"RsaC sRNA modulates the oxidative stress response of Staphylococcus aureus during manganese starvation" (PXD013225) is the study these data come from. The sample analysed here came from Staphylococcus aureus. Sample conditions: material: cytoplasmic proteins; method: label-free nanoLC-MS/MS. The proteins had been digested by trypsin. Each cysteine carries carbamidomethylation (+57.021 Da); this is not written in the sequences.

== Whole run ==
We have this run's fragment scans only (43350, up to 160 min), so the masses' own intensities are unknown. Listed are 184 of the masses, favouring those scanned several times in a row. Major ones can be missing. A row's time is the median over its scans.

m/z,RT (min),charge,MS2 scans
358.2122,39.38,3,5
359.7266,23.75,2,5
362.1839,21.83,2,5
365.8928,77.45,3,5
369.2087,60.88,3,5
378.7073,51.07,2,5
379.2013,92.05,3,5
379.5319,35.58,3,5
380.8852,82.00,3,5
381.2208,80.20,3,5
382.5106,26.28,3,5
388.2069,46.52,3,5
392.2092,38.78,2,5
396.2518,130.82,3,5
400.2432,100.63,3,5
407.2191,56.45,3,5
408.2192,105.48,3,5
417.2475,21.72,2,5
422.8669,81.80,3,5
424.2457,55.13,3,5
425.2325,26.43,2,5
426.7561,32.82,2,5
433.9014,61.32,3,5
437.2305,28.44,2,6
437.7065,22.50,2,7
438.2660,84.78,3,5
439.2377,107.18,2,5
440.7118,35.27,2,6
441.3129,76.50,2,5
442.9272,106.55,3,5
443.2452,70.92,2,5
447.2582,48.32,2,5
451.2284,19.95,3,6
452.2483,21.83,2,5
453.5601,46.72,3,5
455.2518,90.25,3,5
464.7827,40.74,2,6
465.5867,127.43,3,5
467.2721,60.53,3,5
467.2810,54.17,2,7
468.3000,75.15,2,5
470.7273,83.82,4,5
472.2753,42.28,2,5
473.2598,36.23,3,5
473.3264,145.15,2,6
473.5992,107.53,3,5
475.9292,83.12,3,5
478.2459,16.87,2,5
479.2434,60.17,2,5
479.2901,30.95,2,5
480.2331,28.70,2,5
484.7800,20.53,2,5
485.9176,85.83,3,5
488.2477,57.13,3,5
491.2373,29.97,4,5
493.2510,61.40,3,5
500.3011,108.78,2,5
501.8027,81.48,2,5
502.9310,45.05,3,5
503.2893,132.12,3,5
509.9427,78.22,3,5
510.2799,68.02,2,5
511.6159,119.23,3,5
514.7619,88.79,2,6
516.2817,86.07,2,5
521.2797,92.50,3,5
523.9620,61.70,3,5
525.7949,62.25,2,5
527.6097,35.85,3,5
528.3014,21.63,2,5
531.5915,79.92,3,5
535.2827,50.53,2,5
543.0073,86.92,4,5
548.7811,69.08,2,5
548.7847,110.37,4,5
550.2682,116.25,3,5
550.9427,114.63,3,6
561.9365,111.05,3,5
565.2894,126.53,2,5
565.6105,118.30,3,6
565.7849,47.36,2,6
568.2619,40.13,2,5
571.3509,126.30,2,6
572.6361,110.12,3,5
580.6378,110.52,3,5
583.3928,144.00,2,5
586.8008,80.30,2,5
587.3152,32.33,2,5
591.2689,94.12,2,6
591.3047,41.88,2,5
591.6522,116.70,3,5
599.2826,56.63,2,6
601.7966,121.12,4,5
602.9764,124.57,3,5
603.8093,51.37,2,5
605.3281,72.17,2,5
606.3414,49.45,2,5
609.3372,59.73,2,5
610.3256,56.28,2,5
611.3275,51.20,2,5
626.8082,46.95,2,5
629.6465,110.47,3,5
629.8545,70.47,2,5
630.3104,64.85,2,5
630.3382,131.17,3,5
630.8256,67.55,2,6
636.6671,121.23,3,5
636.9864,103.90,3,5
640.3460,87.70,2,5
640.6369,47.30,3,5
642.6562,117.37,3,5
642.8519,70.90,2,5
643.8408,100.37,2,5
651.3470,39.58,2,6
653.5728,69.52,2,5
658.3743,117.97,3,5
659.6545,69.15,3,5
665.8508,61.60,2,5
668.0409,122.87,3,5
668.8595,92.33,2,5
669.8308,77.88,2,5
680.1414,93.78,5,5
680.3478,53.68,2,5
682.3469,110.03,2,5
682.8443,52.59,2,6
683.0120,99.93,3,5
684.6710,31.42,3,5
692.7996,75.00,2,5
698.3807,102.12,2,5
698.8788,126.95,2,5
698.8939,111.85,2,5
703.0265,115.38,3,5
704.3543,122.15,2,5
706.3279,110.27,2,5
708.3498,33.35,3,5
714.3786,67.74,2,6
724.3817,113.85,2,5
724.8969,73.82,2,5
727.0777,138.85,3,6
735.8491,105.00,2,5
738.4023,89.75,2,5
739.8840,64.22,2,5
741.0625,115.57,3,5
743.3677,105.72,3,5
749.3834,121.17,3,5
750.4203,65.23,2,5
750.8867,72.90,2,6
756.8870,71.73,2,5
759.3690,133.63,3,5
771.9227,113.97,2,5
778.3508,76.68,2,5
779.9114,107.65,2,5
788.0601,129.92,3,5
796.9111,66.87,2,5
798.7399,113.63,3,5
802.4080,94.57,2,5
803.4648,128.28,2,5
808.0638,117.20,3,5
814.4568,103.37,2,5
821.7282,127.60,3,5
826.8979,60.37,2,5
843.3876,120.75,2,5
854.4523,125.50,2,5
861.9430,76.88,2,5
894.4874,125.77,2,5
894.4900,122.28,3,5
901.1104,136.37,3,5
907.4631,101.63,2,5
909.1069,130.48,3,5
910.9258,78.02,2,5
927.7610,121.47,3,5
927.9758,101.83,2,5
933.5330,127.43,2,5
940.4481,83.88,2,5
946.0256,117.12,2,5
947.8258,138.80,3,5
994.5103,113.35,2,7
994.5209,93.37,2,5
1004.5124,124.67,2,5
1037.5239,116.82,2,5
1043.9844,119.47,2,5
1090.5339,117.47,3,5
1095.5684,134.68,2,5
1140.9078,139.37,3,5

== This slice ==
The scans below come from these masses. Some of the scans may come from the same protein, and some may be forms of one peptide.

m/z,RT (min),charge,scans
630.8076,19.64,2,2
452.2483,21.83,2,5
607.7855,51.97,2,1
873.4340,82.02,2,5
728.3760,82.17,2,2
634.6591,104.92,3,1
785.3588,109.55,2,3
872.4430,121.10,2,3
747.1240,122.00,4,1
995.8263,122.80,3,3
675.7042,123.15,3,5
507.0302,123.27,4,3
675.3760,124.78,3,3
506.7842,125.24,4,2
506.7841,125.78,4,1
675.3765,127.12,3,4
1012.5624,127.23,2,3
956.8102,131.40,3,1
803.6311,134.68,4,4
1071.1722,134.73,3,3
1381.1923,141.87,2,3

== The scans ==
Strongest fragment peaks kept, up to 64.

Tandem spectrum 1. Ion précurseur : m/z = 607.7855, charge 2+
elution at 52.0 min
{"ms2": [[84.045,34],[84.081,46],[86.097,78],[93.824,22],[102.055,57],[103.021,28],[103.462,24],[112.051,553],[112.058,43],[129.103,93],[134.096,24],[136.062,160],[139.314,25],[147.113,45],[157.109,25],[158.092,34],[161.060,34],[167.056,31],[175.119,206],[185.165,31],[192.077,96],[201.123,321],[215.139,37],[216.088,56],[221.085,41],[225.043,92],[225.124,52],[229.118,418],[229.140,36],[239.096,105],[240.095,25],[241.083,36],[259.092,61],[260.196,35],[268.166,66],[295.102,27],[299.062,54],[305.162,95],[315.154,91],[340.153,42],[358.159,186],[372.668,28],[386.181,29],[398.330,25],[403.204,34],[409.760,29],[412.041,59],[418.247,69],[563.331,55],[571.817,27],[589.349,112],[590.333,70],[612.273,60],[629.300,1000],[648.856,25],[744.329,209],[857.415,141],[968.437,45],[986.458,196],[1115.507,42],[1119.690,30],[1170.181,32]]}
Explained peaks:
| m/z | ion |
|---|---|
| 175.119 | y(1) |
| 403.204 | y(3) |
| 629.300 | y(5) |
| 315.154 | y(5)^2+ |
| 744.329 | y(6) |
| 372.668 | y(6)^2+ |
| 857.415 | y(7) |
| 986.458 | y(8) |
| 1115.507 | y(9) |
| 229.118 | b(2) |
| 358.159 | b(3) |
| 157.109 | y(1)-H2O |
| 158.092 | y(1)-NH3 |
| 386.181 | y(3)-NH3 |
| 612.273 | y(5)-NH3 |
| 968.437 | y(8)-H2O |
| 340.153 | b(3)-H2O |
| 201.123 | a(2) |
| 241.083 | int(EE-H2O) |
| 259.092 | int(EE) |
| 84.045 | immonium E-H2O |
| 86.097 | immonium L/I |
| 102.055 | immonium E |
Peptide: VEELDPENNR
Certainty: confident
Runners-up: none found

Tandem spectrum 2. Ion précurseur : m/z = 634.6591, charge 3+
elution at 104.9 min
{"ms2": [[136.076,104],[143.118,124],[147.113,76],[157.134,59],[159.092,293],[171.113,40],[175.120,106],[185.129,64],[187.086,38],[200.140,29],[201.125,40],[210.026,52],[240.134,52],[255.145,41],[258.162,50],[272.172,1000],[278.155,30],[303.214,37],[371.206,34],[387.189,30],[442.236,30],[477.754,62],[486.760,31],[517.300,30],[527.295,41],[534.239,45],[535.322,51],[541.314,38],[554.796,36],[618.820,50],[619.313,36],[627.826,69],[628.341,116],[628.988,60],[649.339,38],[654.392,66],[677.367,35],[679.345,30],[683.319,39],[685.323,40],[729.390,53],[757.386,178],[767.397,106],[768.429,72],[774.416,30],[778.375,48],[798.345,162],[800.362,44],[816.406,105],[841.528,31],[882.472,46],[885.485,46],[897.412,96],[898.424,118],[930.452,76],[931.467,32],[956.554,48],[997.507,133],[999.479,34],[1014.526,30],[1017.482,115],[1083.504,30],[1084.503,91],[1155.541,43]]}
Explained peaks:
| m/z | ion |
|---|---|
| 147.113 | y(1) |
| 517.300 | y(4) |
| 767.397 | y(6) |
| 930.452 | y(7) |
| 1017.482 | y(8) |
| 527.295 | b(4) |
| 628.341 | b(5) |
| 757.386 | b(6) |
| 885.485 | b(7) |
| 486.760 | b(8)^2+ |
| 387.189 | y(3)-NH3 |
| 999.479 | y(8)-H2O |
| 679.345 | y(11)-H2O^2+ |
| 255.145 | b(4)-H2O^2+ |
| 477.754 | b(8)-H2O^2+ |
| 729.390 | a(6) |
| 628.988 | precursor-NH3^3+ |
| 136.076 | immonium Y |
Peptide: RQLETEKSYSYLQEK
Certainty: confident
Runners-up: none found

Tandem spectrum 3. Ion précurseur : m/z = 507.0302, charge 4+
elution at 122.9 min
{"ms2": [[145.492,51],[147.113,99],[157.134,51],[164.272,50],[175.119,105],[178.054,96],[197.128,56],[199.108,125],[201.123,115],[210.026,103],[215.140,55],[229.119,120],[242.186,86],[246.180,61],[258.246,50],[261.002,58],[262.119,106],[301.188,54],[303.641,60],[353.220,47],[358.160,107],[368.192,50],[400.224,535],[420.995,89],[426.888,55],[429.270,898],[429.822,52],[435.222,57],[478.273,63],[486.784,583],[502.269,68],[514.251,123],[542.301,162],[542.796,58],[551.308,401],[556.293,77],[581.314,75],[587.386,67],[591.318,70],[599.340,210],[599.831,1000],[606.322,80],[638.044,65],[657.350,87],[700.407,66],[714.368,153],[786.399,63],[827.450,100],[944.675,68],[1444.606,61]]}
Explained peaks:
| m/z | ion |
|---|---|
| 175.119 | y(1) |
| 587.386 | y(5) |
| 429.270 | y(7)^2+ |
| 486.784 | y(8)^2+ |
| 551.308 | y(9)^2+ |
| 599.831 | y(10)^2+ |
| 400.224 | y(10)^3+ |
| 657.350 | y(11)^2+ |
| 242.186 | b(2) |
| 599.340 | b(5) |
| 827.450 | b(7) |
| 478.273 | y(8)-NH3^2+ |
| 542.301 | y(9)-H2O^2+ |
| 542.796 | y(9)-NH3^2+ |
| 591.318 | y(10)-NH3^2+ |
| 201.123 | int(LS) |
| 229.119 | int(VE) |
| 358.160 | int(VEE) |
Peptide: IKVEELDPEN[+0.9840]NRVILSR
Certainty: probable
Runners-up: none found

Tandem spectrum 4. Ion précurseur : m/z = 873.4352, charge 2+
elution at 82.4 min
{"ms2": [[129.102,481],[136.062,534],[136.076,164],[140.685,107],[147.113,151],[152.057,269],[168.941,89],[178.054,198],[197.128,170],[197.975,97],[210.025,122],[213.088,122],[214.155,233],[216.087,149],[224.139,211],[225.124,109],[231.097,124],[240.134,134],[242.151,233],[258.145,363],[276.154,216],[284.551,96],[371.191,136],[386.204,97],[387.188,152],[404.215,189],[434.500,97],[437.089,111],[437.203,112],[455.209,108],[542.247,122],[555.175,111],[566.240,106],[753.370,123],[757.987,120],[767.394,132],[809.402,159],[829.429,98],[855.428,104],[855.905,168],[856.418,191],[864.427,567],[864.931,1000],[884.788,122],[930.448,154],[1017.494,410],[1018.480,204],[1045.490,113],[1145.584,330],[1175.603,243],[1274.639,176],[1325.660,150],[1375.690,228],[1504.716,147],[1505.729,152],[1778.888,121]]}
Against scan 2, this peptide measures about 156.10 Da lighter. The peaks in common include scan 2's y(1), y(6), y(7) and y(8). Shifted by that mass: scan 2's b(4) to 371.191 (b(3) here).
Explained peaks:
| m/z | ion |
|---|---|
| 147.113 | y(1) |
| 276.154 | y(2) |
| 404.215 | y(3) |
| 767.394 | y(6) |
| 930.448 | y(7) |
| 1017.494 | y(8) |
| 1145.584 | y(9) |
| 1274.639 | y(10) |
| 1375.690 | y(11) |
| 1504.716 | y(12) |
| 809.402 | y(13)^2+ |
| 242.151 | b(2) |
| 371.191 | b(3) |
| 129.102 | y(1)-H2O |
| 258.145 | y(2)-H2O |
| 386.204 | y(3)-H2O |
| 387.188 | y(3)-NH3 |
| 224.139 | b(2)-H2O |
| 225.124 | b(2)-NH3 |
| 455.209 | b(4)-NH3 |
| 214.155 | a(2) |
| 864.427 | precursor-H2O^2+ |
| 864.931 | precursor-NH3^2+ |
| 213.088 | int(ET-H2O) |
| 231.097 | int(ET) |
| 136.076 | immonium Y |
| 1505.729 | y(12) isotope |
Peptide: QLETEKSYSYLQEK
Certainty: confident
Runners-up: none found

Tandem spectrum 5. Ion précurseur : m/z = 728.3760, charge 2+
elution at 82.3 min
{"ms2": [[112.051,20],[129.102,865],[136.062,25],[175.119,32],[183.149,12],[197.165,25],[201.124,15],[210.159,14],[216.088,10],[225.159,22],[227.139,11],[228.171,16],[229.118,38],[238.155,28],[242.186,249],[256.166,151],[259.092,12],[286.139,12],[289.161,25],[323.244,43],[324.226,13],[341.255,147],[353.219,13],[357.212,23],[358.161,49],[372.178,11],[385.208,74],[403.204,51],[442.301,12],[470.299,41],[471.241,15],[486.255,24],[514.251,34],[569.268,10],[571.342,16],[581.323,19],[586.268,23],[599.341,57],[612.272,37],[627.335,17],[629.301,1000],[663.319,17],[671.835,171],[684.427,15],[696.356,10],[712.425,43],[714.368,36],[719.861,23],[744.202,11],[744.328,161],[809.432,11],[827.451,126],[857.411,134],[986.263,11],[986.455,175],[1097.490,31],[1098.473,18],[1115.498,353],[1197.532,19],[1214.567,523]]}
Relative to scan 1, the neutral mass is about 241.18 Da heavier. Shared peaks include that scan's y(1), y(3), y(5), y(6), y(7), y(8) and y(9). Shifted by that mass: scan 1's b(2) to 470.299 (b(4) here), b(3) to 599.341 (b(5) here).
Explained peaks:
| m/z | ion |
|---|---|
| 175.119 | y(1) |
| 289.161 | y(2) |
| 403.204 | y(3) |
| 629.301 | y(5) |
| 744.328 | y(6) |
| 857.411 | y(7) |
| 986.455 | y(8) |
| 1115.498 | y(9) |
| 1214.567 | y(10) |
| 671.835 | y(11)^2+ |
| 242.186 | b(2) |
| 341.255 | b(3) |
| 470.299 | b(4) |
| 599.341 | b(5) |
| 712.425 | b(6) |
| 827.451 | b(7) |
| 612.272 | y(5)-NH3 |
| 1097.490 | y(9)-H2O |
| 1098.473 | y(9)-NH3 |
| 1197.532 | y(10)-NH3 |
| 663.319 | y(11)-NH3^2+ |
| 225.159 | b(2)-NH3 |
| 323.244 | b(3)-H2O |
| 324.226 | b(3)-NH3 |
| 442.301 | a(4) |
| 571.342 | a(5) |
| 684.427 | a(6) |
| 719.861 | precursor-NH3^2+ |
| 201.124 | int(VE-CO) |
| 228.171 | int(KV) |
| 229.118 | int(VE) |
| 259.092 | int(EE) |
| 357.212 | int(KVE) |
| 358.161 | int(VEE) |
| 372.178 | int(EEL) |
| 486.255 | int(KVEE) |
Peptide: IKVEELDPENNR
Certainty: confident
Runners-up: none found

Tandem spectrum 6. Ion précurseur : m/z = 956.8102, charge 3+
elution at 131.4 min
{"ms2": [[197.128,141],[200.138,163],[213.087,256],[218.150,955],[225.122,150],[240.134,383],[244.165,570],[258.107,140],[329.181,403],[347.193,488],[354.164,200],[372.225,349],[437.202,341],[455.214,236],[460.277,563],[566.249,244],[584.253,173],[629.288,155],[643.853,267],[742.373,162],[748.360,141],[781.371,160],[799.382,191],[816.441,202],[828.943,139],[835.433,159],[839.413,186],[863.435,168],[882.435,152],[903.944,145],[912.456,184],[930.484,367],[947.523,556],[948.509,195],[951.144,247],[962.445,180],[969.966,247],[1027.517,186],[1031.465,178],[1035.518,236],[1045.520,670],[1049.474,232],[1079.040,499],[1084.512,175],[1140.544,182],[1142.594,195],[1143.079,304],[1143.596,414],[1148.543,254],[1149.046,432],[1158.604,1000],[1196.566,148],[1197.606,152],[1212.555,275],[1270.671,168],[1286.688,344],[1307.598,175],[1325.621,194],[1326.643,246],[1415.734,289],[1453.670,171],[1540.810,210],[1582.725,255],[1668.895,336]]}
Explained peaks:
| m/z | ion |
|---|---|
| 218.150 | y(2) |
| 347.193 | y(3) |
| 460.277 | y(4) |
| 816.441 | y(7) |
| 930.484 | y(8) |
| 1045.520 | y(9) |
| 1158.604 | y(10) |
| 1286.688 | y(11) |
| 643.853 | y(11)^2+ |
| 1415.734 | y(12) |
| 828.943 | y(14)^2+ |
| 1035.518 | y(17)^2+ |
| 1079.040 | y(18)^2+ |
| 1143.079 | y(19)^2+ |
| 225.122 | b(2) |
| 354.164 | b(3) |
| 455.214 | b(4) |
| 584.253 | b(5) |
| 799.382 | b(7) |
| 962.445 | b(8) |
| 1049.474 | b(9) |
| 1212.555 | b(10) |
| 1325.621 | b(11) |
| 1453.670 | b(12) |
| 1582.725 | b(13) |
| 912.456 | b(15)^2+ |
| 969.966 | b(16)^2+ |
| 1148.543 | b(19)^2+ |
| 200.138 | y(2)-H2O |
| 329.181 | y(3)-H2O |
| 1027.517 | y(9)-H2O |
| 437.202 | b(4)-H2O |
| 566.249 | b(5)-H2O |
| 781.371 | b(7)-H2O |
| 1031.465 | b(9)-H2O |
| 1307.598 | b(11)-H2O |
| 903.944 | b(15)-NH3^2+ |
| 1196.566 | b(20)-NH3^2+ |
| 197.128 | a(2) |
| 951.144 | precursor-NH3^3+ |
| 258.107 | int(QE) |
| 1149.046 | b(19)^2+ isotope |
Peptide: [-17.0265]-QLETEKSYSYLQEKLDNNEIIEAK
Certainty: confident
Runners-up: none found

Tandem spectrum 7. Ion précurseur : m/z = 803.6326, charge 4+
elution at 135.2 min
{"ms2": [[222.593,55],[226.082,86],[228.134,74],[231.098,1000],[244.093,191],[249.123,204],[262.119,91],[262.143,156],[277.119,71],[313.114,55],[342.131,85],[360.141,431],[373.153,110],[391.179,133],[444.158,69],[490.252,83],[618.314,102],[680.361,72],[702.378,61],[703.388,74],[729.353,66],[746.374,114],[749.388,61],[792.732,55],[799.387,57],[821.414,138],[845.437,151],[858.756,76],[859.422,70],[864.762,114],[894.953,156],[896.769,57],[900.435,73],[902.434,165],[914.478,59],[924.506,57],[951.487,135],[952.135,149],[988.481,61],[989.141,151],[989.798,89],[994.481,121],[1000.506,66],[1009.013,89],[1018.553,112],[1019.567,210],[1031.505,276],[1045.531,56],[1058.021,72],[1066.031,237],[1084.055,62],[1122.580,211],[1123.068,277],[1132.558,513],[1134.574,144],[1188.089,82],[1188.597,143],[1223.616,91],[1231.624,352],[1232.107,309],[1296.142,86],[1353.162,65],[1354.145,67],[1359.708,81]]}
Explained peaks:
| m/z | ion |
|---|---|
| 262.143 | y(2) |
| 391.179 | y(3) |
| 490.252 | y(4) |
| 618.314 | y(5) |
| 746.374 | y(6) |
| 845.437 | y(7) |
| 1031.505 | y(9) |
| 1132.558 | y(10) |
| 1231.624 | y(11) |
| 1359.708 | y(12) |
| 680.361 | y(12)^2+ |
| 894.953 | y(16)^2+ |
| 951.487 | y(17)^2+ |
| 1009.013 | y(18)^2+ |
| 1066.031 | y(19)^2+ |
| 1122.580 | y(20)^2+ |
| 1188.089 | y(21)^2+ |
| 821.414 | y(22)^3+ |
| 1296.142 | y(23)^2+ |
| 1353.162 | y(24)^2+ |
| 902.434 | y(24)^3+ |
| 994.481 | y(26)^3+ |
| 231.098 | b(2) |
| 360.141 | b(3) |
| 729.353 | y(6)-NH3 |
| 1000.506 | y(18)-NH3^2+ |
| 342.131 | b(3)-H2O |
| 799.387 | precursor-NH3^4+ |
| 226.082 | int(NE-H2O) |
| 228.134 | int(IN) |
| 244.093 | int(NE) |
| 249.123 | int(EF-CO) |
| 262.119 | int(FN) |
| 277.119 | int(EF) |
| 1188.597 | y(21)^2+ isotope |
Peptide: TEEFNESMINDIKEGDKVTGEVQQVEDK
Certainty: confident
Runners-up: none found

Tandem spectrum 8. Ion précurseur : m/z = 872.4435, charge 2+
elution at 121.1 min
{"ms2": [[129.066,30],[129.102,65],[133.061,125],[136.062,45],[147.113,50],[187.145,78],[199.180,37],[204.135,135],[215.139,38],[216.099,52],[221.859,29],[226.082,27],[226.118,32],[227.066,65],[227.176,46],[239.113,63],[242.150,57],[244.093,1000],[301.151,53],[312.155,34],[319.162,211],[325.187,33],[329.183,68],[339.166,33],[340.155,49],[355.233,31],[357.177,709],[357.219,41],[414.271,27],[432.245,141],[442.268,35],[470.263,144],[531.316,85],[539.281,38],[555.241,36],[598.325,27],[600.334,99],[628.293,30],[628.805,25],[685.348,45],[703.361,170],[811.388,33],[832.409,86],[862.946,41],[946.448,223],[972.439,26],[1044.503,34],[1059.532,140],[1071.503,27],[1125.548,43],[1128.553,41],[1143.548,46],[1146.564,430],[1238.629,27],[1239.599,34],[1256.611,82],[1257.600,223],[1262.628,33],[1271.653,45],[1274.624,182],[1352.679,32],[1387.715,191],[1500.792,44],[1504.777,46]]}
Explained peaks:
| m/z | ion |
|---|---|
| 147.113 | y(1) |
| 204.135 | y(2) |
| 319.162 | y(3) |
| 432.245 | y(4) |
| 531.316 | y(5) |
| 703.361 | y(7) |
| 832.409 | y(8) |
| 946.448 | y(9) |
| 1059.532 | y(10) |
| 1146.564 | y(11) |
| 1274.624 | y(12) |
| 1387.715 | y(13) |
| 1500.792 | y(14) |
| 244.093 | b(2) |
| 357.177 | b(3) |
| 470.263 | b(4) |
| 598.325 | b(5) |
| 685.348 | b(6) |
| 129.102 | y(1)-H2O |
| 301.151 | y(3)-H2O |
| 1128.553 | y(11)-H2O |
| 1256.611 | y(12)-H2O |
| 1257.600 | y(12)-NH3 |
| 628.805 | y(12)-H2O^2+ |
| 226.082 | b(2)-H2O |
| 227.066 | b(2)-NH3 |
| 339.166 | b(3)-H2O |
| 340.155 | b(3)-NH3 |
| 216.099 | a(2) |
| 329.183 | a(3) |
| 442.268 | a(4) |
| 199.180 | int(LL-CO) |
| 227.176 | int(LL) |
| 242.150 | int(QL) |
| 355.233 | int(QLL) |
Peptide: DQLLQSLNEGDVIDGK
Certainty: confident
Runners-up: none found

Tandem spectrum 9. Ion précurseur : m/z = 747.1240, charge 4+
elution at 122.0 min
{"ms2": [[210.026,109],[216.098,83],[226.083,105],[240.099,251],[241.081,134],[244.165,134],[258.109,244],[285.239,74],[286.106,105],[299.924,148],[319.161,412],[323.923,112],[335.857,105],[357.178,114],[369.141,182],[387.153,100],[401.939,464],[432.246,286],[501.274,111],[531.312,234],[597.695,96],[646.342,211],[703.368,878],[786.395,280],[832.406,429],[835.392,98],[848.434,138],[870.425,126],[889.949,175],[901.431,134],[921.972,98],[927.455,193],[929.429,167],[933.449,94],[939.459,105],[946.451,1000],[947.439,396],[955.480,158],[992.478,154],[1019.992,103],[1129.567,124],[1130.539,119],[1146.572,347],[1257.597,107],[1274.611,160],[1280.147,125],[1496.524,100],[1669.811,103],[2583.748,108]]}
Against scan 8, this peptide measures about 1241.59 Da heavier. Shared peaks include that scan's y(3), y(4), y(5), y(7), y(8), y(9), y(11) and y(12).
Explained peaks:
| m/z | ion |
|---|---|
| 319.161 | y(3) |
| 432.246 | y(4) |
| 531.312 | y(5) |
| 646.342 | y(6) |
| 703.368 | y(7) |
| 832.406 | y(8) |
| 946.451 | y(9) |
| 1146.572 | y(11) |
| 1274.611 | y(12) |
| 929.429 | y(9)-NH3 |
| 1257.597 | y(12)-NH3 |
| 216.098 | int(QS) |
| 240.099 | int(EQ-H2O) |
| 258.109 | int(EQ) |
| 357.178 | int(VEQ) |
| 369.141 | int(EQE-H2O) |
| 387.153 | int(EQE) |
Peptide: AVEQEENDAKKDQLLQSLNEGDVIDGK
Certainty: probable
Runners-up: none found

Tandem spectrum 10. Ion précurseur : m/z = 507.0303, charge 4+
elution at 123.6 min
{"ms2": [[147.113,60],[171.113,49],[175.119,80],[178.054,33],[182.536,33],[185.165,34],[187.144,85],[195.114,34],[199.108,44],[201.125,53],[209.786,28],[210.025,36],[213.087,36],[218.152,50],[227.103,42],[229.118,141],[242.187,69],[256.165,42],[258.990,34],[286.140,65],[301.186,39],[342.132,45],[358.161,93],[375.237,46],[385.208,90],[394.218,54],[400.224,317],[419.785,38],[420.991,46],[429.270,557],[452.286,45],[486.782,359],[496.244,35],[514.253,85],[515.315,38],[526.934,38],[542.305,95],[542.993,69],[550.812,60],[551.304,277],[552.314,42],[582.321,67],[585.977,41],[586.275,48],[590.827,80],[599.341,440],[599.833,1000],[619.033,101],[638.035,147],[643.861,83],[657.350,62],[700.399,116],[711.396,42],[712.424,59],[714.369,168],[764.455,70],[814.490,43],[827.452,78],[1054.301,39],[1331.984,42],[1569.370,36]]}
The same precursor as scan 3. Recurring here: scan 3's b(7), y(1), y(7)^2+, y(8)^2+, y(9)^2+, y(10)^2+, y(10)^3+ and y(11)^2+.
Explained peaks:
| m/z | ion |
|---|---|
| 175.119 | y(1) |
| 375.237 | y(3) |
| 429.270 | y(7)^2+ |
| 486.782 | y(8)^2+ |
| 551.304 | y(9)^2+ |
| 599.833 | y(10)^2+ |
| 400.224 | y(10)^3+ |
| 657.350 | y(11)^2+ |
| 242.187 | b(2) |
| 599.341 | b(5) |
| 712.424 | b(6) |
| 827.452 | b(7) |
| 542.305 | y(9)-H2O^2+ |
| 590.827 | y(10)-H2O^2+ |
| 452.286 | b(4)-H2O |
| 582.321 | b(5)-NH3 |
| 199.108 | int(PE-CO) |
| 201.125 | int(LS) |
| 213.087 | int(DP) |
| 227.103 | int(PE) |
| 229.118 | int(VE) |
| 342.132 | int(DPE) |
| 358.161 | int(VEE) |
Peptide: IKVEELDPEN[+0.9840]NRVILSR
Certainty: probable
Runners-up: none found

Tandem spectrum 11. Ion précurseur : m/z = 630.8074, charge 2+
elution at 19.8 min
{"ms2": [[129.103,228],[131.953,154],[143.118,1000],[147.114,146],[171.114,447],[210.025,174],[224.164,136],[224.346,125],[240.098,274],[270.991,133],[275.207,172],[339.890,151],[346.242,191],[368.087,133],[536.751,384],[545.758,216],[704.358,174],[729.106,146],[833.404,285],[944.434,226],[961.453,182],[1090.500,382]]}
Explained peaks:
| m/z | ion |
|---|---|
| 147.114 | y(1) |
| 275.207 | y(2) |
| 346.242 | y(3) |
| 704.358 | y(6) |
| 833.404 | y(7) |
| 961.453 | y(8) |
| 1090.500 | y(9) |
| 545.758 | y(9)^2+ |
| 171.114 | b(2) |
| 129.103 | y(1)-H2O |
| 944.434 | y(8)-NH3 |
| 536.751 | y(9)-H2O^2+ |
| 143.118 | a(2) |
Peptide: AVEQEENDAKK
Certainty: confident
Runners-up: none found

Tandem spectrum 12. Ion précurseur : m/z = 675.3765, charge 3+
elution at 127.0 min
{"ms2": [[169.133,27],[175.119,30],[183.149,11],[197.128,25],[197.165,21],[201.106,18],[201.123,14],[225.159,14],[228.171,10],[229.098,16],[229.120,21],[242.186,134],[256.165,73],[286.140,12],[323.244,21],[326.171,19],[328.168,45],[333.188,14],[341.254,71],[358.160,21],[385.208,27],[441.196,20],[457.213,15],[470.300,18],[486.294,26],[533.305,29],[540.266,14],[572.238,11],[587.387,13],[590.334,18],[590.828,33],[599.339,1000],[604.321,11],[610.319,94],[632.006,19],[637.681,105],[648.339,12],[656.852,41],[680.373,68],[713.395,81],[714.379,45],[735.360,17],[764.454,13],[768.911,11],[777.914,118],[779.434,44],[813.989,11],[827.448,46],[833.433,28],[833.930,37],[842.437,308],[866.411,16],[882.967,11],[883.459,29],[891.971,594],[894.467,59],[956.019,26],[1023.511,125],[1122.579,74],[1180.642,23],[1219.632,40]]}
Relative to scan 3, the neutral mass is about 0.98 Da lighter. The peaks in common include that scan's b(2), b(5), b(7), y(1) and y(5). Moved by the same mass, divided by the ion's charge: that scan's y(8)^2+ to 486.294, y(11)^2+ to 656.852.
Explained peaks:
| m/z | ion |
|---|---|
| 175.119 | y(1) |
| 587.387 | y(5) |
| 486.294 | y(8)^2+ |
| 656.852 | y(11)^2+ |
| 713.395 | y(12)^2+ |
| 777.914 | y(13)^2+ |
| 842.437 | y(14)^2+ |
| 891.971 | y(15)^2+ |
| 956.019 | y(16)^2+ |
| 637.681 | y(16)^3+ |
| 242.186 | b(2) |
| 341.254 | b(3) |
| 470.300 | b(4) |
| 599.339 | b(5) |
| 827.448 | b(7) |
| 768.911 | b(13)^2+ |
| 1180.642 | y(10)-NH3 |
| 590.334 | y(10)-H2O^2+ |
| 590.828 | y(10)-NH3^2+ |
| 648.339 | y(11)-NH3^2+ |
| 833.433 | y(14)-H2O^2+ |
| 833.930 | y(14)-NH3^2+ |
| 882.967 | y(15)-H2O^2+ |
| 883.459 | y(15)-NH3^2+ |
| 225.159 | b(2)-NH3 |
| 323.244 | b(3)-H2O |
| 201.123 | int(LS) |
| 228.171 | int(KV) |
| 229.120 | int(VE) |
| 326.171 | int(LDP) |
| 358.160 | int(VEE) |
Peptide: IKVEELDPENNRVILSR
Certainty: confident
Runners-up: none found

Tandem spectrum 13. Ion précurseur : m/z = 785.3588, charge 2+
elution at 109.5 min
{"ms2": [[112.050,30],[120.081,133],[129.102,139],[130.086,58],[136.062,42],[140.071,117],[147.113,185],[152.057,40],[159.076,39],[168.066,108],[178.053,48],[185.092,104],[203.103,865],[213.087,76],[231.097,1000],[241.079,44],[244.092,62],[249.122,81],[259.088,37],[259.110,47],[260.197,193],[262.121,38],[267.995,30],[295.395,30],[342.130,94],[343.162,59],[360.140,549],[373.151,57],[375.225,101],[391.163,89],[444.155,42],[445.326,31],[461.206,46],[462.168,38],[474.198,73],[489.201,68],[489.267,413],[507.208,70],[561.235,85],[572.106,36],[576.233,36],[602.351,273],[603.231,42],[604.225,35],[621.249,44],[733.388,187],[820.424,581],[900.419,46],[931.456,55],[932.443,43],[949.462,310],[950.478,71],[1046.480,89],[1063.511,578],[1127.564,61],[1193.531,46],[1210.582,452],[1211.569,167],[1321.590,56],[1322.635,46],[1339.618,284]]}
Explained peaks:
| m/z | ion |
|---|---|
| 147.113 | y(1) |
| 260.197 | y(2) |
| 375.225 | y(3) |
| 489.267 | y(4) |
| 602.351 | y(5) |
| 733.388 | y(6) |
| 820.424 | y(7) |
| 949.462 | y(8) |
| 1063.511 | y(9) |
| 1210.582 | y(10) |
| 1339.618 | y(11) |
| 231.097 | b(2) |
| 360.140 | b(3) |
| 507.208 | b(4) |
| 621.249 | b(5) |
| 129.102 | y(1)-H2O |
| 130.086 | y(1)-NH3 |
| 931.456 | y(8)-H2O |
| 932.443 | y(8)-NH3 |
| 1046.480 | y(9)-NH3 |
| 213.087 | b(2)-H2O |
| 342.130 | b(3)-H2O |
| 489.201 | b(4)-H2O |
| 604.225 | b(5)-NH3 |
| 203.103 | a(2) |
| 244.092 | int(NE) |
| 262.121 | int(FN) |
| 343.162 | int(IND) |
| 373.151 | int(EFN-H2O) |
| 391.163 | int(EFN) |
| 461.206 | int(ESMI) |
| 462.168 | int(NESM) |
| 120.081 | immonium F |
Peptide: TEEFNESMINDIK
Certainty: confident
Runners-up: none found

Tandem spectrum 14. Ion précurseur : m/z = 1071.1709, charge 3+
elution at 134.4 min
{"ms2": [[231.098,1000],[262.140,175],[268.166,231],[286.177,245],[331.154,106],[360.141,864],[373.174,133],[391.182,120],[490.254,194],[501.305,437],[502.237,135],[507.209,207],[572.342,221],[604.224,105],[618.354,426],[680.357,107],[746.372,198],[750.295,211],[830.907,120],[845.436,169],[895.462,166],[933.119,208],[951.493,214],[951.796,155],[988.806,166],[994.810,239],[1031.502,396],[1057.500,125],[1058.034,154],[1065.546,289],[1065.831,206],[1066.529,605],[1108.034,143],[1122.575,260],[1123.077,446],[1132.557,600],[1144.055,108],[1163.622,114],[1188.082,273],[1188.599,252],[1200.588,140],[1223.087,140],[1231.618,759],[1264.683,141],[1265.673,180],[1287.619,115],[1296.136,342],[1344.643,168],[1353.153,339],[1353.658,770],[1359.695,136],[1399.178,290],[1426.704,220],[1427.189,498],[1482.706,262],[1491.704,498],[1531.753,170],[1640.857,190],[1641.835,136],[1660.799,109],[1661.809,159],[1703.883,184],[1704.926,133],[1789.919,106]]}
Same neutral mass as scan 7, in a different charge state. Recurring here: scan 7's y(11), y(12), y(12)^2+, y(17)^2+, y(20)^2+, y(21)^2+, y(23)^2+ and y(24)^2+.
Explained peaks:
| m/z | ion |
|---|---|
| 262.140 | y(2) |
| 391.182 | y(3) |
| 490.254 | y(4) |
| 746.372 | y(6) |
| 845.436 | y(7) |
| 1031.502 | y(9) |
| 1132.557 | y(10) |
| 1231.618 | y(11) |
| 1359.695 | y(12) |
| 680.357 | y(12)^2+ |
| 1531.753 | y(14) |
| 1660.799 | y(15) |
| 830.907 | y(15)^2+ |
| 951.493 | y(17)^2+ |
| 1122.575 | y(20)^2+ |
| 1188.082 | y(21)^2+ |
| 1296.136 | y(23)^2+ |
| 1353.153 | y(24)^2+ |
| 1426.704 | y(25)^2+ |
| 231.098 | b(2) |
| 360.141 | b(3) |
| 507.209 | b(4) |
| 750.295 | b(6) |
| 373.174 | y(3)-H2O |
| 1057.500 | y(19)-NH3^2+ |
| 1223.087 | y(22)-NH3^2+ |
| 1287.619 | y(23)-NH3^2+ |
| 1344.643 | y(24)-NH3^2+ |
| 1482.706 | y(26)-NH3^2+ |
| 604.224 | b(5)-NH3 |
| 1123.077 | y(20)^2+ isotope |
| 1353.658 | y(24)^2+ isotope |
| 1661.809 | y(15) isotope |
Peptide: TEEFNESMINDIKEGDKVTGEVQQVEDK
Certainty: confident
Runners-up: none found

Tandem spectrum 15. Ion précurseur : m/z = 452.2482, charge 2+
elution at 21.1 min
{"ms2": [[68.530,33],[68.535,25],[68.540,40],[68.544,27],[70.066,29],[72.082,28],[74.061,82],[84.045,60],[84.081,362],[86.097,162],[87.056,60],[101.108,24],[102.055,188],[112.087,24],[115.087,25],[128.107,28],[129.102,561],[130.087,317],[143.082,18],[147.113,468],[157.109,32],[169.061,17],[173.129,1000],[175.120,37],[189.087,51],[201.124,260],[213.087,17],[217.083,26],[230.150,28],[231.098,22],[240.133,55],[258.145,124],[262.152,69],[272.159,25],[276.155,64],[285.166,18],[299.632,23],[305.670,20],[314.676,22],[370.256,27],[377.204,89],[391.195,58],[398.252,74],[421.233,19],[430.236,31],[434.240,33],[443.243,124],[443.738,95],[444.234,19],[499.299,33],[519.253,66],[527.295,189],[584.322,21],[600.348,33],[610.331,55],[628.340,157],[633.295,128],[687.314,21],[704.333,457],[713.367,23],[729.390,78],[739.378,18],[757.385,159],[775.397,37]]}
Compared with scan 2, this peptide measures about 998.47 Da lighter. The peaks in common include that scan's b(4), b(5), b(6) and y(1).
Explained peaks:
| m/z | ion |
|---|---|
| 147.113 | y(1) |
| 276.155 | y(2) |
| 377.204 | y(3) |
| 285.166 | b(2) |
| 398.252 | b(3) |
| 527.295 | b(4) |
| 628.340 | b(5) |
| 314.676 | b(5)^2+ |
| 757.385 | b(6) |
| 129.102 | y(1)-H2O |
| 130.087 | y(1)-NH3 |
| 258.145 | y(2)-H2O |
| 610.331 | b(5)-H2O |
| 305.670 | b(5)-H2O^2+ |
| 739.378 | b(6)-H2O |
| 370.256 | a(3) |
| 499.299 | a(4) |
| 600.348 | a(5) |
| 729.390 | a(6) |
| 443.243 | precursor-H2O^2+ |
| 443.738 | precursor-NH3^2+ |
| 74.061 | immonium T |
| 84.045 | immonium E-H2O |
| 84.081 | immonium K-NH3 |
| 86.097 | immonium L/I |
| 101.108 | immonium K |
| 102.055 | immonium E |
| 112.087 | immonium R-NH3 |
Peptide: RQLETEK
Certainty: confident
Runners-up: none found
Probable co-eluting peptide: SIANQESR (2+), giving y(1) 175.120, b(2) 201.124, y(2) 262.152, b(3) 272.159, y(3) 391.195, y(4) 519.253, y(5) 633.295, y(6) 704.333

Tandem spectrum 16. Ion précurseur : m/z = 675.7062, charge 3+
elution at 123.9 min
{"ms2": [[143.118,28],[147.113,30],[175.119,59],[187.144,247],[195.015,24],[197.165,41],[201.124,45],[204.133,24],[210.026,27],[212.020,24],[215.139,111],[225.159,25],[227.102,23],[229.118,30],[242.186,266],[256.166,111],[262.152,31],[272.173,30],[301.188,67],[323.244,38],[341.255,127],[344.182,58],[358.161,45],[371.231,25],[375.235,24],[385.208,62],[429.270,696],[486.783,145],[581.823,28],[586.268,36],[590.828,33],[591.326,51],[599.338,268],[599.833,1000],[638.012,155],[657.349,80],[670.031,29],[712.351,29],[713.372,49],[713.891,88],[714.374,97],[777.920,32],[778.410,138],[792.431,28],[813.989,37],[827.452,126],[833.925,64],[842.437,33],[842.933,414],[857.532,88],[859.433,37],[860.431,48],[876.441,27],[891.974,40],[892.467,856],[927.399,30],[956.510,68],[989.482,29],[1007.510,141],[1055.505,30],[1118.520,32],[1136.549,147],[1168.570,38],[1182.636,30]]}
Same neutral mass as scan 10, at another charge and at about the same time. The peaks in common include scan 10's b(5), b(7), y(1), y(3), y(7)^2+, y(8)^2+, y(10)^2+ and y(11)^2+.
Explained peaks:
| m/z | ion |
|---|---|
| 175.119 | y(1) |
| 262.152 | y(2) |
| 375.235 | y(3) |
| 857.532 | y(7) |
| 429.270 | y(7)^2+ |
| 486.783 | y(8)^2+ |
| 599.833 | y(10)^2+ |
| 657.349 | y(11)^2+ |
| 713.891 | y(12)^2+ |
| 778.410 | y(13)^2+ |
| 842.933 | y(14)^2+ |
| 892.467 | y(15)^2+ |
| 956.510 | y(16)^2+ |
| 638.012 | y(16)^3+ |
| 242.186 | b(2) |
| 341.255 | b(3) |
| 599.338 | b(5) |
| 827.452 | b(7) |
| 1168.570 | b(10) |
| 590.828 | y(10)-H2O^2+ |
| 591.326 | y(10)-NH3^2+ |
| 833.925 | y(14)-H2O^2+ |
| 225.159 | b(2)-NH3 |
| 323.244 | b(3)-H2O |
| 670.031 | precursor-NH3^3+ |
| 201.124 | int(LS) |
| 227.102 | int(PE) |
| 229.118 | int(VE) |
| 358.161 | int(VEE) |
Peptide: IKVEELDPEN[+0.9840]NRVILSR
Certainty: confident
Runners-up: none found

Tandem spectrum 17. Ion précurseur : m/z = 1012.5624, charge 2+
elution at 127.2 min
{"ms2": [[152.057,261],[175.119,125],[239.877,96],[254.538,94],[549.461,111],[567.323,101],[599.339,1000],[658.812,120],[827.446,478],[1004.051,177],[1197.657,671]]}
The same neutral mass as scan 12, at another charge and at about the same time. Recurring here: scan 12's b(5), b(7) and y(1).
Explained peaks:
| m/z | ion |
|---|---|
| 175.119 | y(1) |
| 1197.657 | y(10) |
| 599.339 | b(5) |
| 827.446 | b(7) |
| 1004.051 | precursor-NH3^2+ |
Peptide: IKVEELDPENNRVILSR
Certainty: possible
Runners-up: none found

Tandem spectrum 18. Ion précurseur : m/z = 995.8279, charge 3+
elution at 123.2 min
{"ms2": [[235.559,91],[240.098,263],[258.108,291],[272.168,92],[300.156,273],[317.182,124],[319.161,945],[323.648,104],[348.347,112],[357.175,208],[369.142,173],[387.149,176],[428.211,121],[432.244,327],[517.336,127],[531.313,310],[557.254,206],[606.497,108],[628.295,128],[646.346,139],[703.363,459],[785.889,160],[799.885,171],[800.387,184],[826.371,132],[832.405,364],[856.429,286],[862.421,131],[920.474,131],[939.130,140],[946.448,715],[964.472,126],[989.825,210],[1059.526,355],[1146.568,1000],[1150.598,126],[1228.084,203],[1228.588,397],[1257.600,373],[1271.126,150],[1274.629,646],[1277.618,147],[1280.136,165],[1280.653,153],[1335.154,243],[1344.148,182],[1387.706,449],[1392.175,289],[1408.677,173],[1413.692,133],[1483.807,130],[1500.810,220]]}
The same neutral mass as scan 9, in a different charge state. The peaks in common include scan 9's y(4), y(5), y(6), y(7), y(8), y(9), y(11) and y(12).
Explained peaks:
| m/z | ion |
|---|---|
| 319.161 | y(3) |
| 432.244 | y(4) |
| 531.313 | y(5) |
| 646.346 | y(6) |
| 703.363 | y(7) |
| 832.405 | y(8) |
| 946.448 | y(9) |
| 1059.526 | y(10) |
| 1146.568 | y(11) |
| 1274.629 | y(12) |
| 1387.706 | y(13) |
| 1500.810 | y(14) |
| 1150.598 | y(21)^2+ |
| 939.130 | y(25)^3+ |
| 300.156 | b(3) |
| 428.211 | b(4) |
| 557.254 | b(5) |
| 799.885 | b(14)^2+ |
| 856.429 | b(15)^2+ |
| 920.474 | b(16)^2+ |
| 1228.084 | b(22)^2+ |
| 1277.618 | b(23)^2+ |
| 1257.600 | y(12)-NH3 |
| 1271.126 | y(23)-NH3^2+ |
| 1335.154 | y(24)-NH3^2+ |
| 989.825 | precursor-H2O^3+ |
| 240.098 | int(EQ-H2O) |
| 258.108 | int(EQ) |
| 357.175 | int(VEQ) |
| 369.142 | int(EQE-H2O) |
| 387.149 | int(EQE) |
| 800.387 | b(14)^2+ isotope |
| 1228.588 | b(22)^2+ isotope |
Peptide: AVEQEENDAKKDQLLQSLNEGDVIDGK
Certainty: confident
Runners-up: none found

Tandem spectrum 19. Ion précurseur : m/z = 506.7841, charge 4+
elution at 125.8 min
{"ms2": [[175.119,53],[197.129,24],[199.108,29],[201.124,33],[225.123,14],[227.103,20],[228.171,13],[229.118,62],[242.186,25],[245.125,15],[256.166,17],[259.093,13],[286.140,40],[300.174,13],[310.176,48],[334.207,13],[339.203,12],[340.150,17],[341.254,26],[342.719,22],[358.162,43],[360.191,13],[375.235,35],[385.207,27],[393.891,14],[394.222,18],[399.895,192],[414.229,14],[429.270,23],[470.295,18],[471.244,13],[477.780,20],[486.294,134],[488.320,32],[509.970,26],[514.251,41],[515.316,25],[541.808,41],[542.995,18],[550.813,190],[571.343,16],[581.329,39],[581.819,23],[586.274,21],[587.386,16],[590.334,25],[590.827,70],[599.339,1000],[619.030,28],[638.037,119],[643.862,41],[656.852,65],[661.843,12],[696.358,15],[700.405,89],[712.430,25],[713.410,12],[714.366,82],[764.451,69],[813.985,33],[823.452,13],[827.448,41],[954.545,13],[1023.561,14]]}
Same neutral mass as scan 12, in a different charge state. Recurring here: scan 12's b(3), b(4), b(5), b(7), y(1), y(5), y(8)^2+ and y(11)^2+.
Explained peaks:
| m/z | ion |
|---|---|
| 175.119 | y(1) |
| 375.235 | y(3) |
| 488.320 | y(4) |
| 587.386 | y(5) |
| 429.270 | y(7)^2+ |
| 486.294 | y(8)^2+ |
| 550.813 | y(9)^2+ |
| 399.895 | y(10)^3+ |
| 656.852 | y(11)^2+ |
| 242.186 | b(2) |
| 341.254 | b(3) |
| 470.295 | b(4) |
| 599.339 | b(5) |
| 300.174 | b(5)^2+ |
| 712.430 | b(6) |
| 827.448 | b(7) |
| 414.229 | b(7)^2+ |
| 245.125 | y(2)-NH3 |
| 954.545 | y(8)-NH3 |
| 477.780 | y(8)-NH3^2+ |
| 541.808 | y(9)-H2O^2+ |
| 590.334 | y(10)-H2O^2+ |
| 590.827 | y(10)-NH3^2+ |
| 581.329 | b(5)-H2O |
| 571.343 | a(5) |
| 199.108 | int(PE-CO) |
| 201.124 | int(LS) |
| 227.103 | int(PE) |
| 228.171 | int(KV) |
| 229.118 | int(VE) |
| 259.093 | int(EE) |
| 340.150 | int(VEE-H2O) |
| 358.162 | int(VEE) |
| 471.244 | int(VEEL) |
Peptide: IKVEELDPENNRVILSR
Certainty: confident
Runners-up: none found

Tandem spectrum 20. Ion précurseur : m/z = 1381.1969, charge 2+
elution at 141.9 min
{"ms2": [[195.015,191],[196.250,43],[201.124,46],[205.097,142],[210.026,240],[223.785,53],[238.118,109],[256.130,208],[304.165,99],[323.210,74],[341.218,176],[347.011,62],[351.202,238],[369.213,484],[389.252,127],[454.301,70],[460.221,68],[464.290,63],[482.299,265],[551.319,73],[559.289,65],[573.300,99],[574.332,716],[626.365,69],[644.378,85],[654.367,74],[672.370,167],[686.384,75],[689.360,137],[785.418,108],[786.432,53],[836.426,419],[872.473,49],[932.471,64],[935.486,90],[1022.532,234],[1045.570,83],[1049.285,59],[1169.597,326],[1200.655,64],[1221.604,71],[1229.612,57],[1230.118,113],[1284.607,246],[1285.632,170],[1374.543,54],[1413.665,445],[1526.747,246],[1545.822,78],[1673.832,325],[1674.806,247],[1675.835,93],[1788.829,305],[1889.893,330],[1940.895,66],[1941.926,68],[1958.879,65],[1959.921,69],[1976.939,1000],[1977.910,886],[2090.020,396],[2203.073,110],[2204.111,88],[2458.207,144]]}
Explained peaks:
| m/z | ion |
|---|---|
| 389.252 | y(3) |
| 574.332 | y(5) |
| 689.360 | y(6) |
| 836.426 | y(7) |
| 935.486 | y(8) |
| 1022.532 | y(9) |
| 1169.597 | y(10) |
| 1284.607 | y(11) |
| 1413.665 | y(12) |
| 1526.747 | y(13) |
| 1673.832 | y(14) |
| 1788.829 | y(15) |
| 1889.893 | y(16) |
| 1976.939 | y(17) |
| 2090.020 | y(18) |
| 2203.073 | y(19) |
| 2458.207 | y(22) |
| 1229.612 | y(22)^2+ |
| 205.097 | b(2) |
| 304.165 | b(3) |
| 559.289 | b(6) |
| 672.370 | b(7) |
| 872.473 | b(9) |
| 1958.879 | y(17)-H2O |
| 1959.921 | y(17)-NH3 |
| 654.367 | b(7)-H2O |
| 644.378 | a(7) |
| 201.124 | int(SL) |
| 238.118 | int(PAS-H2O) |
| 256.130 | int(PAS) |
| 369.213 | int(PASL) |
| 482.299 | int(PASLI) |
| 1230.118 | y(22)^2+ isotope |
Peptide: GFVPASLISTDFIEDFSVFDGQTIR
Certainty: confident
Runners-up: none found

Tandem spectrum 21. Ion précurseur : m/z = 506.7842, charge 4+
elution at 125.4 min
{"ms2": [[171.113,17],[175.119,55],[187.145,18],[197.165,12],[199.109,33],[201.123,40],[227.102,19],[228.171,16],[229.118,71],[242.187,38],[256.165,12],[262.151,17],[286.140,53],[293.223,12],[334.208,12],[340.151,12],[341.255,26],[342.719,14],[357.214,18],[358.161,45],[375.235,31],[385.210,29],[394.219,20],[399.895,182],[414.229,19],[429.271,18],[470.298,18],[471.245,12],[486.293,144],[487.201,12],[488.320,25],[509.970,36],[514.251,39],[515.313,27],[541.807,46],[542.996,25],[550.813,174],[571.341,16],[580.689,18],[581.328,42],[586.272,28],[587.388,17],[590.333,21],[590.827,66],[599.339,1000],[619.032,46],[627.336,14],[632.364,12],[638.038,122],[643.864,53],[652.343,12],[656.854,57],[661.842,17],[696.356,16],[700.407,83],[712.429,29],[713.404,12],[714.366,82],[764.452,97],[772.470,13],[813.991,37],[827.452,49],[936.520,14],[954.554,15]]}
The same neutral mass as scan 12, in a different charge state, but 2 min earlier. Recurring here: that scan's b(3), b(4), b(5), b(7), y(1), y(5), y(8)^2+ and y(11)^2+.
Explained peaks:
| m/z | ion |
|---|---|
| 175.119 | y(1) |
| 262.151 | y(2) |
| 375.235 | y(3) |
| 488.320 | y(4) |
| 587.388 | y(5) |
| 429.271 | y(7)^2+ |
| 486.293 | y(8)^2+ |
| 550.813 | y(9)^2+ |
| 399.895 | y(10)^3+ |
| 656.854 | y(11)^2+ |
| 242.187 | b(2) |
| 341.255 | b(3) |
| 470.298 | b(4) |
| 599.339 | b(5) |
| 712.429 | b(6) |
| 827.452 | b(7) |
| 414.229 | b(7)^2+ |
| 954.554 | y(8)-NH3 |
| 541.807 | y(9)-H2O^2+ |
| 590.333 | y(10)-H2O^2+ |
| 590.827 | y(10)-NH3^2+ |
| 581.328 | b(5)-H2O |
| 199.109 | int(PE-CO) |
| 201.123 | int(LS) |
| 227.102 | int(PE) |
| 228.171 | int(KV) |
| 229.118 | int(VE) |
| 340.151 | int(VEE-H2O) |
| 357.214 | int(KVE) |
| 358.161 | int(VEE) |
| 471.245 | int(VEEL) |
| 487.201 | int(EELD) |
Peptide: IKVEELDPENNRVILSR
Certainty: confident
Runners-up: none found

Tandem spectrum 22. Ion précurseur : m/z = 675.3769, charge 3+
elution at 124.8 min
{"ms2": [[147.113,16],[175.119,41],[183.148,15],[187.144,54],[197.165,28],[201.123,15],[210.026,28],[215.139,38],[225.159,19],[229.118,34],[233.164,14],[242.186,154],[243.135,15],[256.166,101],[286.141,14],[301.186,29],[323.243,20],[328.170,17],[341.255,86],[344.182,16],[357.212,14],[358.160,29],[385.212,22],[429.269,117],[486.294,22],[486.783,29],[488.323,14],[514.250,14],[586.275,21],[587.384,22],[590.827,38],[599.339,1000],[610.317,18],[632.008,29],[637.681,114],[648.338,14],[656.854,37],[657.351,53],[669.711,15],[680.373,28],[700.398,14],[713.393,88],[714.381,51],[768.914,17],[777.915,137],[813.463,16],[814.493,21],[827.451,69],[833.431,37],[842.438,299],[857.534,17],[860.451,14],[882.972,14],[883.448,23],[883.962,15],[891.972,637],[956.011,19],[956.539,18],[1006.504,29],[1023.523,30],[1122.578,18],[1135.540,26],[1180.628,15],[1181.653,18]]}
Same neutral mass as scan 21, at another charge. The peaks in common include that scan's b(5), b(7), y(1), y(4), y(5), y(7)^2+, y(8)^2+ and y(11)^2+.
Explained peaks:
| m/z | ion |
|---|---|
| 175.119 | y(1) |
| 488.323 | y(4) |
| 587.384 | y(5) |
| 857.534 | y(7) |
| 429.269 | y(7)^2+ |
| 486.294 | y(8)^2+ |
| 656.854 | y(11)^2+ |
| 713.393 | y(12)^2+ |
| 777.915 | y(13)^2+ |
| 842.438 | y(14)^2+ |
| 891.972 | y(15)^2+ |
| 956.011 | y(16)^2+ |
| 637.681 | y(16)^3+ |
| 242.186 | b(2) |
| 341.255 | b(3) |
| 599.339 | b(5) |
| 827.451 | b(7) |
| 768.914 | b(13)^2+ |
| 1180.628 | y(10)-NH3 |
| 590.827 | y(10)-NH3^2+ |
| 648.338 | y(11)-NH3^2+ |
| 833.431 | y(14)-H2O^2+ |
| 882.972 | y(15)-H2O^2+ |
| 883.448 | y(15)-NH3^2+ |
| 225.159 | b(2)-NH3 |
| 323.243 | b(3)-H2O |
| 201.123 | int(LS) |
| 215.139 | int(EL-CO) |
| 229.118 | int(VE) |
| 243.135 | int(EL) |
| 357.212 | int(KVE) |
| 358.160 | int(VEE) |
| 657.351 | y(11)^2+ isotope |
Peptide: IKVEELDPENNRVILSR
Certainty: confident
Runners-up: none found

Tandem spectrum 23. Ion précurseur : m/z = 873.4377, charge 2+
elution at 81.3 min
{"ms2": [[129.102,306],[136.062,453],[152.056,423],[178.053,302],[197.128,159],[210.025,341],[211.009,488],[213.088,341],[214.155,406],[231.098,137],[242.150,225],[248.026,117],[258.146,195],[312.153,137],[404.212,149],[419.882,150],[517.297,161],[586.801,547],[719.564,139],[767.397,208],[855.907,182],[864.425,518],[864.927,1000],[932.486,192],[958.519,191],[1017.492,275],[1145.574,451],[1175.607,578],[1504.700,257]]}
Same precursor as scan 4. Recurring here: that scan's b(2), y(3), y(6), y(8), y(9) and y(12).
Explained peaks:
| m/z | ion |
|---|---|
| 404.212 | y(3) |
| 517.297 | y(4) |
| 767.397 | y(6) |
| 1017.492 | y(8) |
| 1145.574 | y(9) |
| 1504.700 | y(12) |
| 242.150 | b(2) |
| 129.102 | y(1)-H2O |
| 258.146 | y(2)-H2O |
| 214.155 | a(2) |
| 864.425 | precursor-H2O^2+ |
| 864.927 | precursor-NH3^2+ |
| 213.088 | int(ET-H2O) |
| 231.098 | int(ET) |
Peptide: QLETEKSYSYLQEK
Certainty: probable
Runners-up: none found

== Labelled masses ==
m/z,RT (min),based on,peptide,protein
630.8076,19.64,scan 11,AVEQEENDAKK,rpsA
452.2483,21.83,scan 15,RQLETEK,rpsA
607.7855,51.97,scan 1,VEELDPENNR,rpsA
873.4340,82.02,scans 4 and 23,QLETEKSYSYLQEK,rpsA
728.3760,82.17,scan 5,IKVEELDPENNR,rpsA
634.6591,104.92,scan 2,RQLETEKSYSYLQEK,rpsA
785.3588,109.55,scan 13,TEEFNESMINDIK,rpsA
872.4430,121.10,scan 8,DQLLQSLNEGDVIDGK,a variant or close relative of rpsA
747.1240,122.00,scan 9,AVEQEENDAKKDQLLQSLNEGDVIDGK,a variant or close relative of rpsA
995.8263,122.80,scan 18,AVEQEENDAKKDQLLQSLNEGDVIDGK,a variant or close relative of rpsA
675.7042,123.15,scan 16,IKVEELDPEN[+0.9840]NRVILSR,rpsA
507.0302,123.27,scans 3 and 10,IKVEELDPEN[+0.9840]NRVILSR,rpsA
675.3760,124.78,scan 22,IKVEELDPENNRVILSR,rpsA
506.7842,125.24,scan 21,IKVEELDPENNRVILSR,rpsA
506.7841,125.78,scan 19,IKVEELDPENNRVILSR,rpsA
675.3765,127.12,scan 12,IKVEELDPENNRVILSR,rpsA
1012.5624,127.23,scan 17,IKVEELDPENNRVILSR (uncertain),"rpsA, if the peptide is right"
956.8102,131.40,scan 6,[-17.0265]-QLETEKSYSYLQEKLDNNEIIEAK,rpsA
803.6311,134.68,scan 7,TEEFNESMINDIKEGDKVTGEVQQVEDK,rpsA
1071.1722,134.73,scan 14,TEEFNESMINDIKEGDKVTGEVQQVEDK,rpsA
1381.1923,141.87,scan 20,GFVPASLISTDFIEDFSVFDGQTIR,rpsA

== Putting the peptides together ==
- Scans 1, 2, 3, 4, 5, 6, 7, 8, 9, 10, 11, 12, 13, 14, 15, 16, 18, 19, 20, 21, 22 and 23: 13 peptides of Small ribosomal subunit protein bS1 (rpsA, Q99U14) or of its close relatives. Scan 17 may belong here too.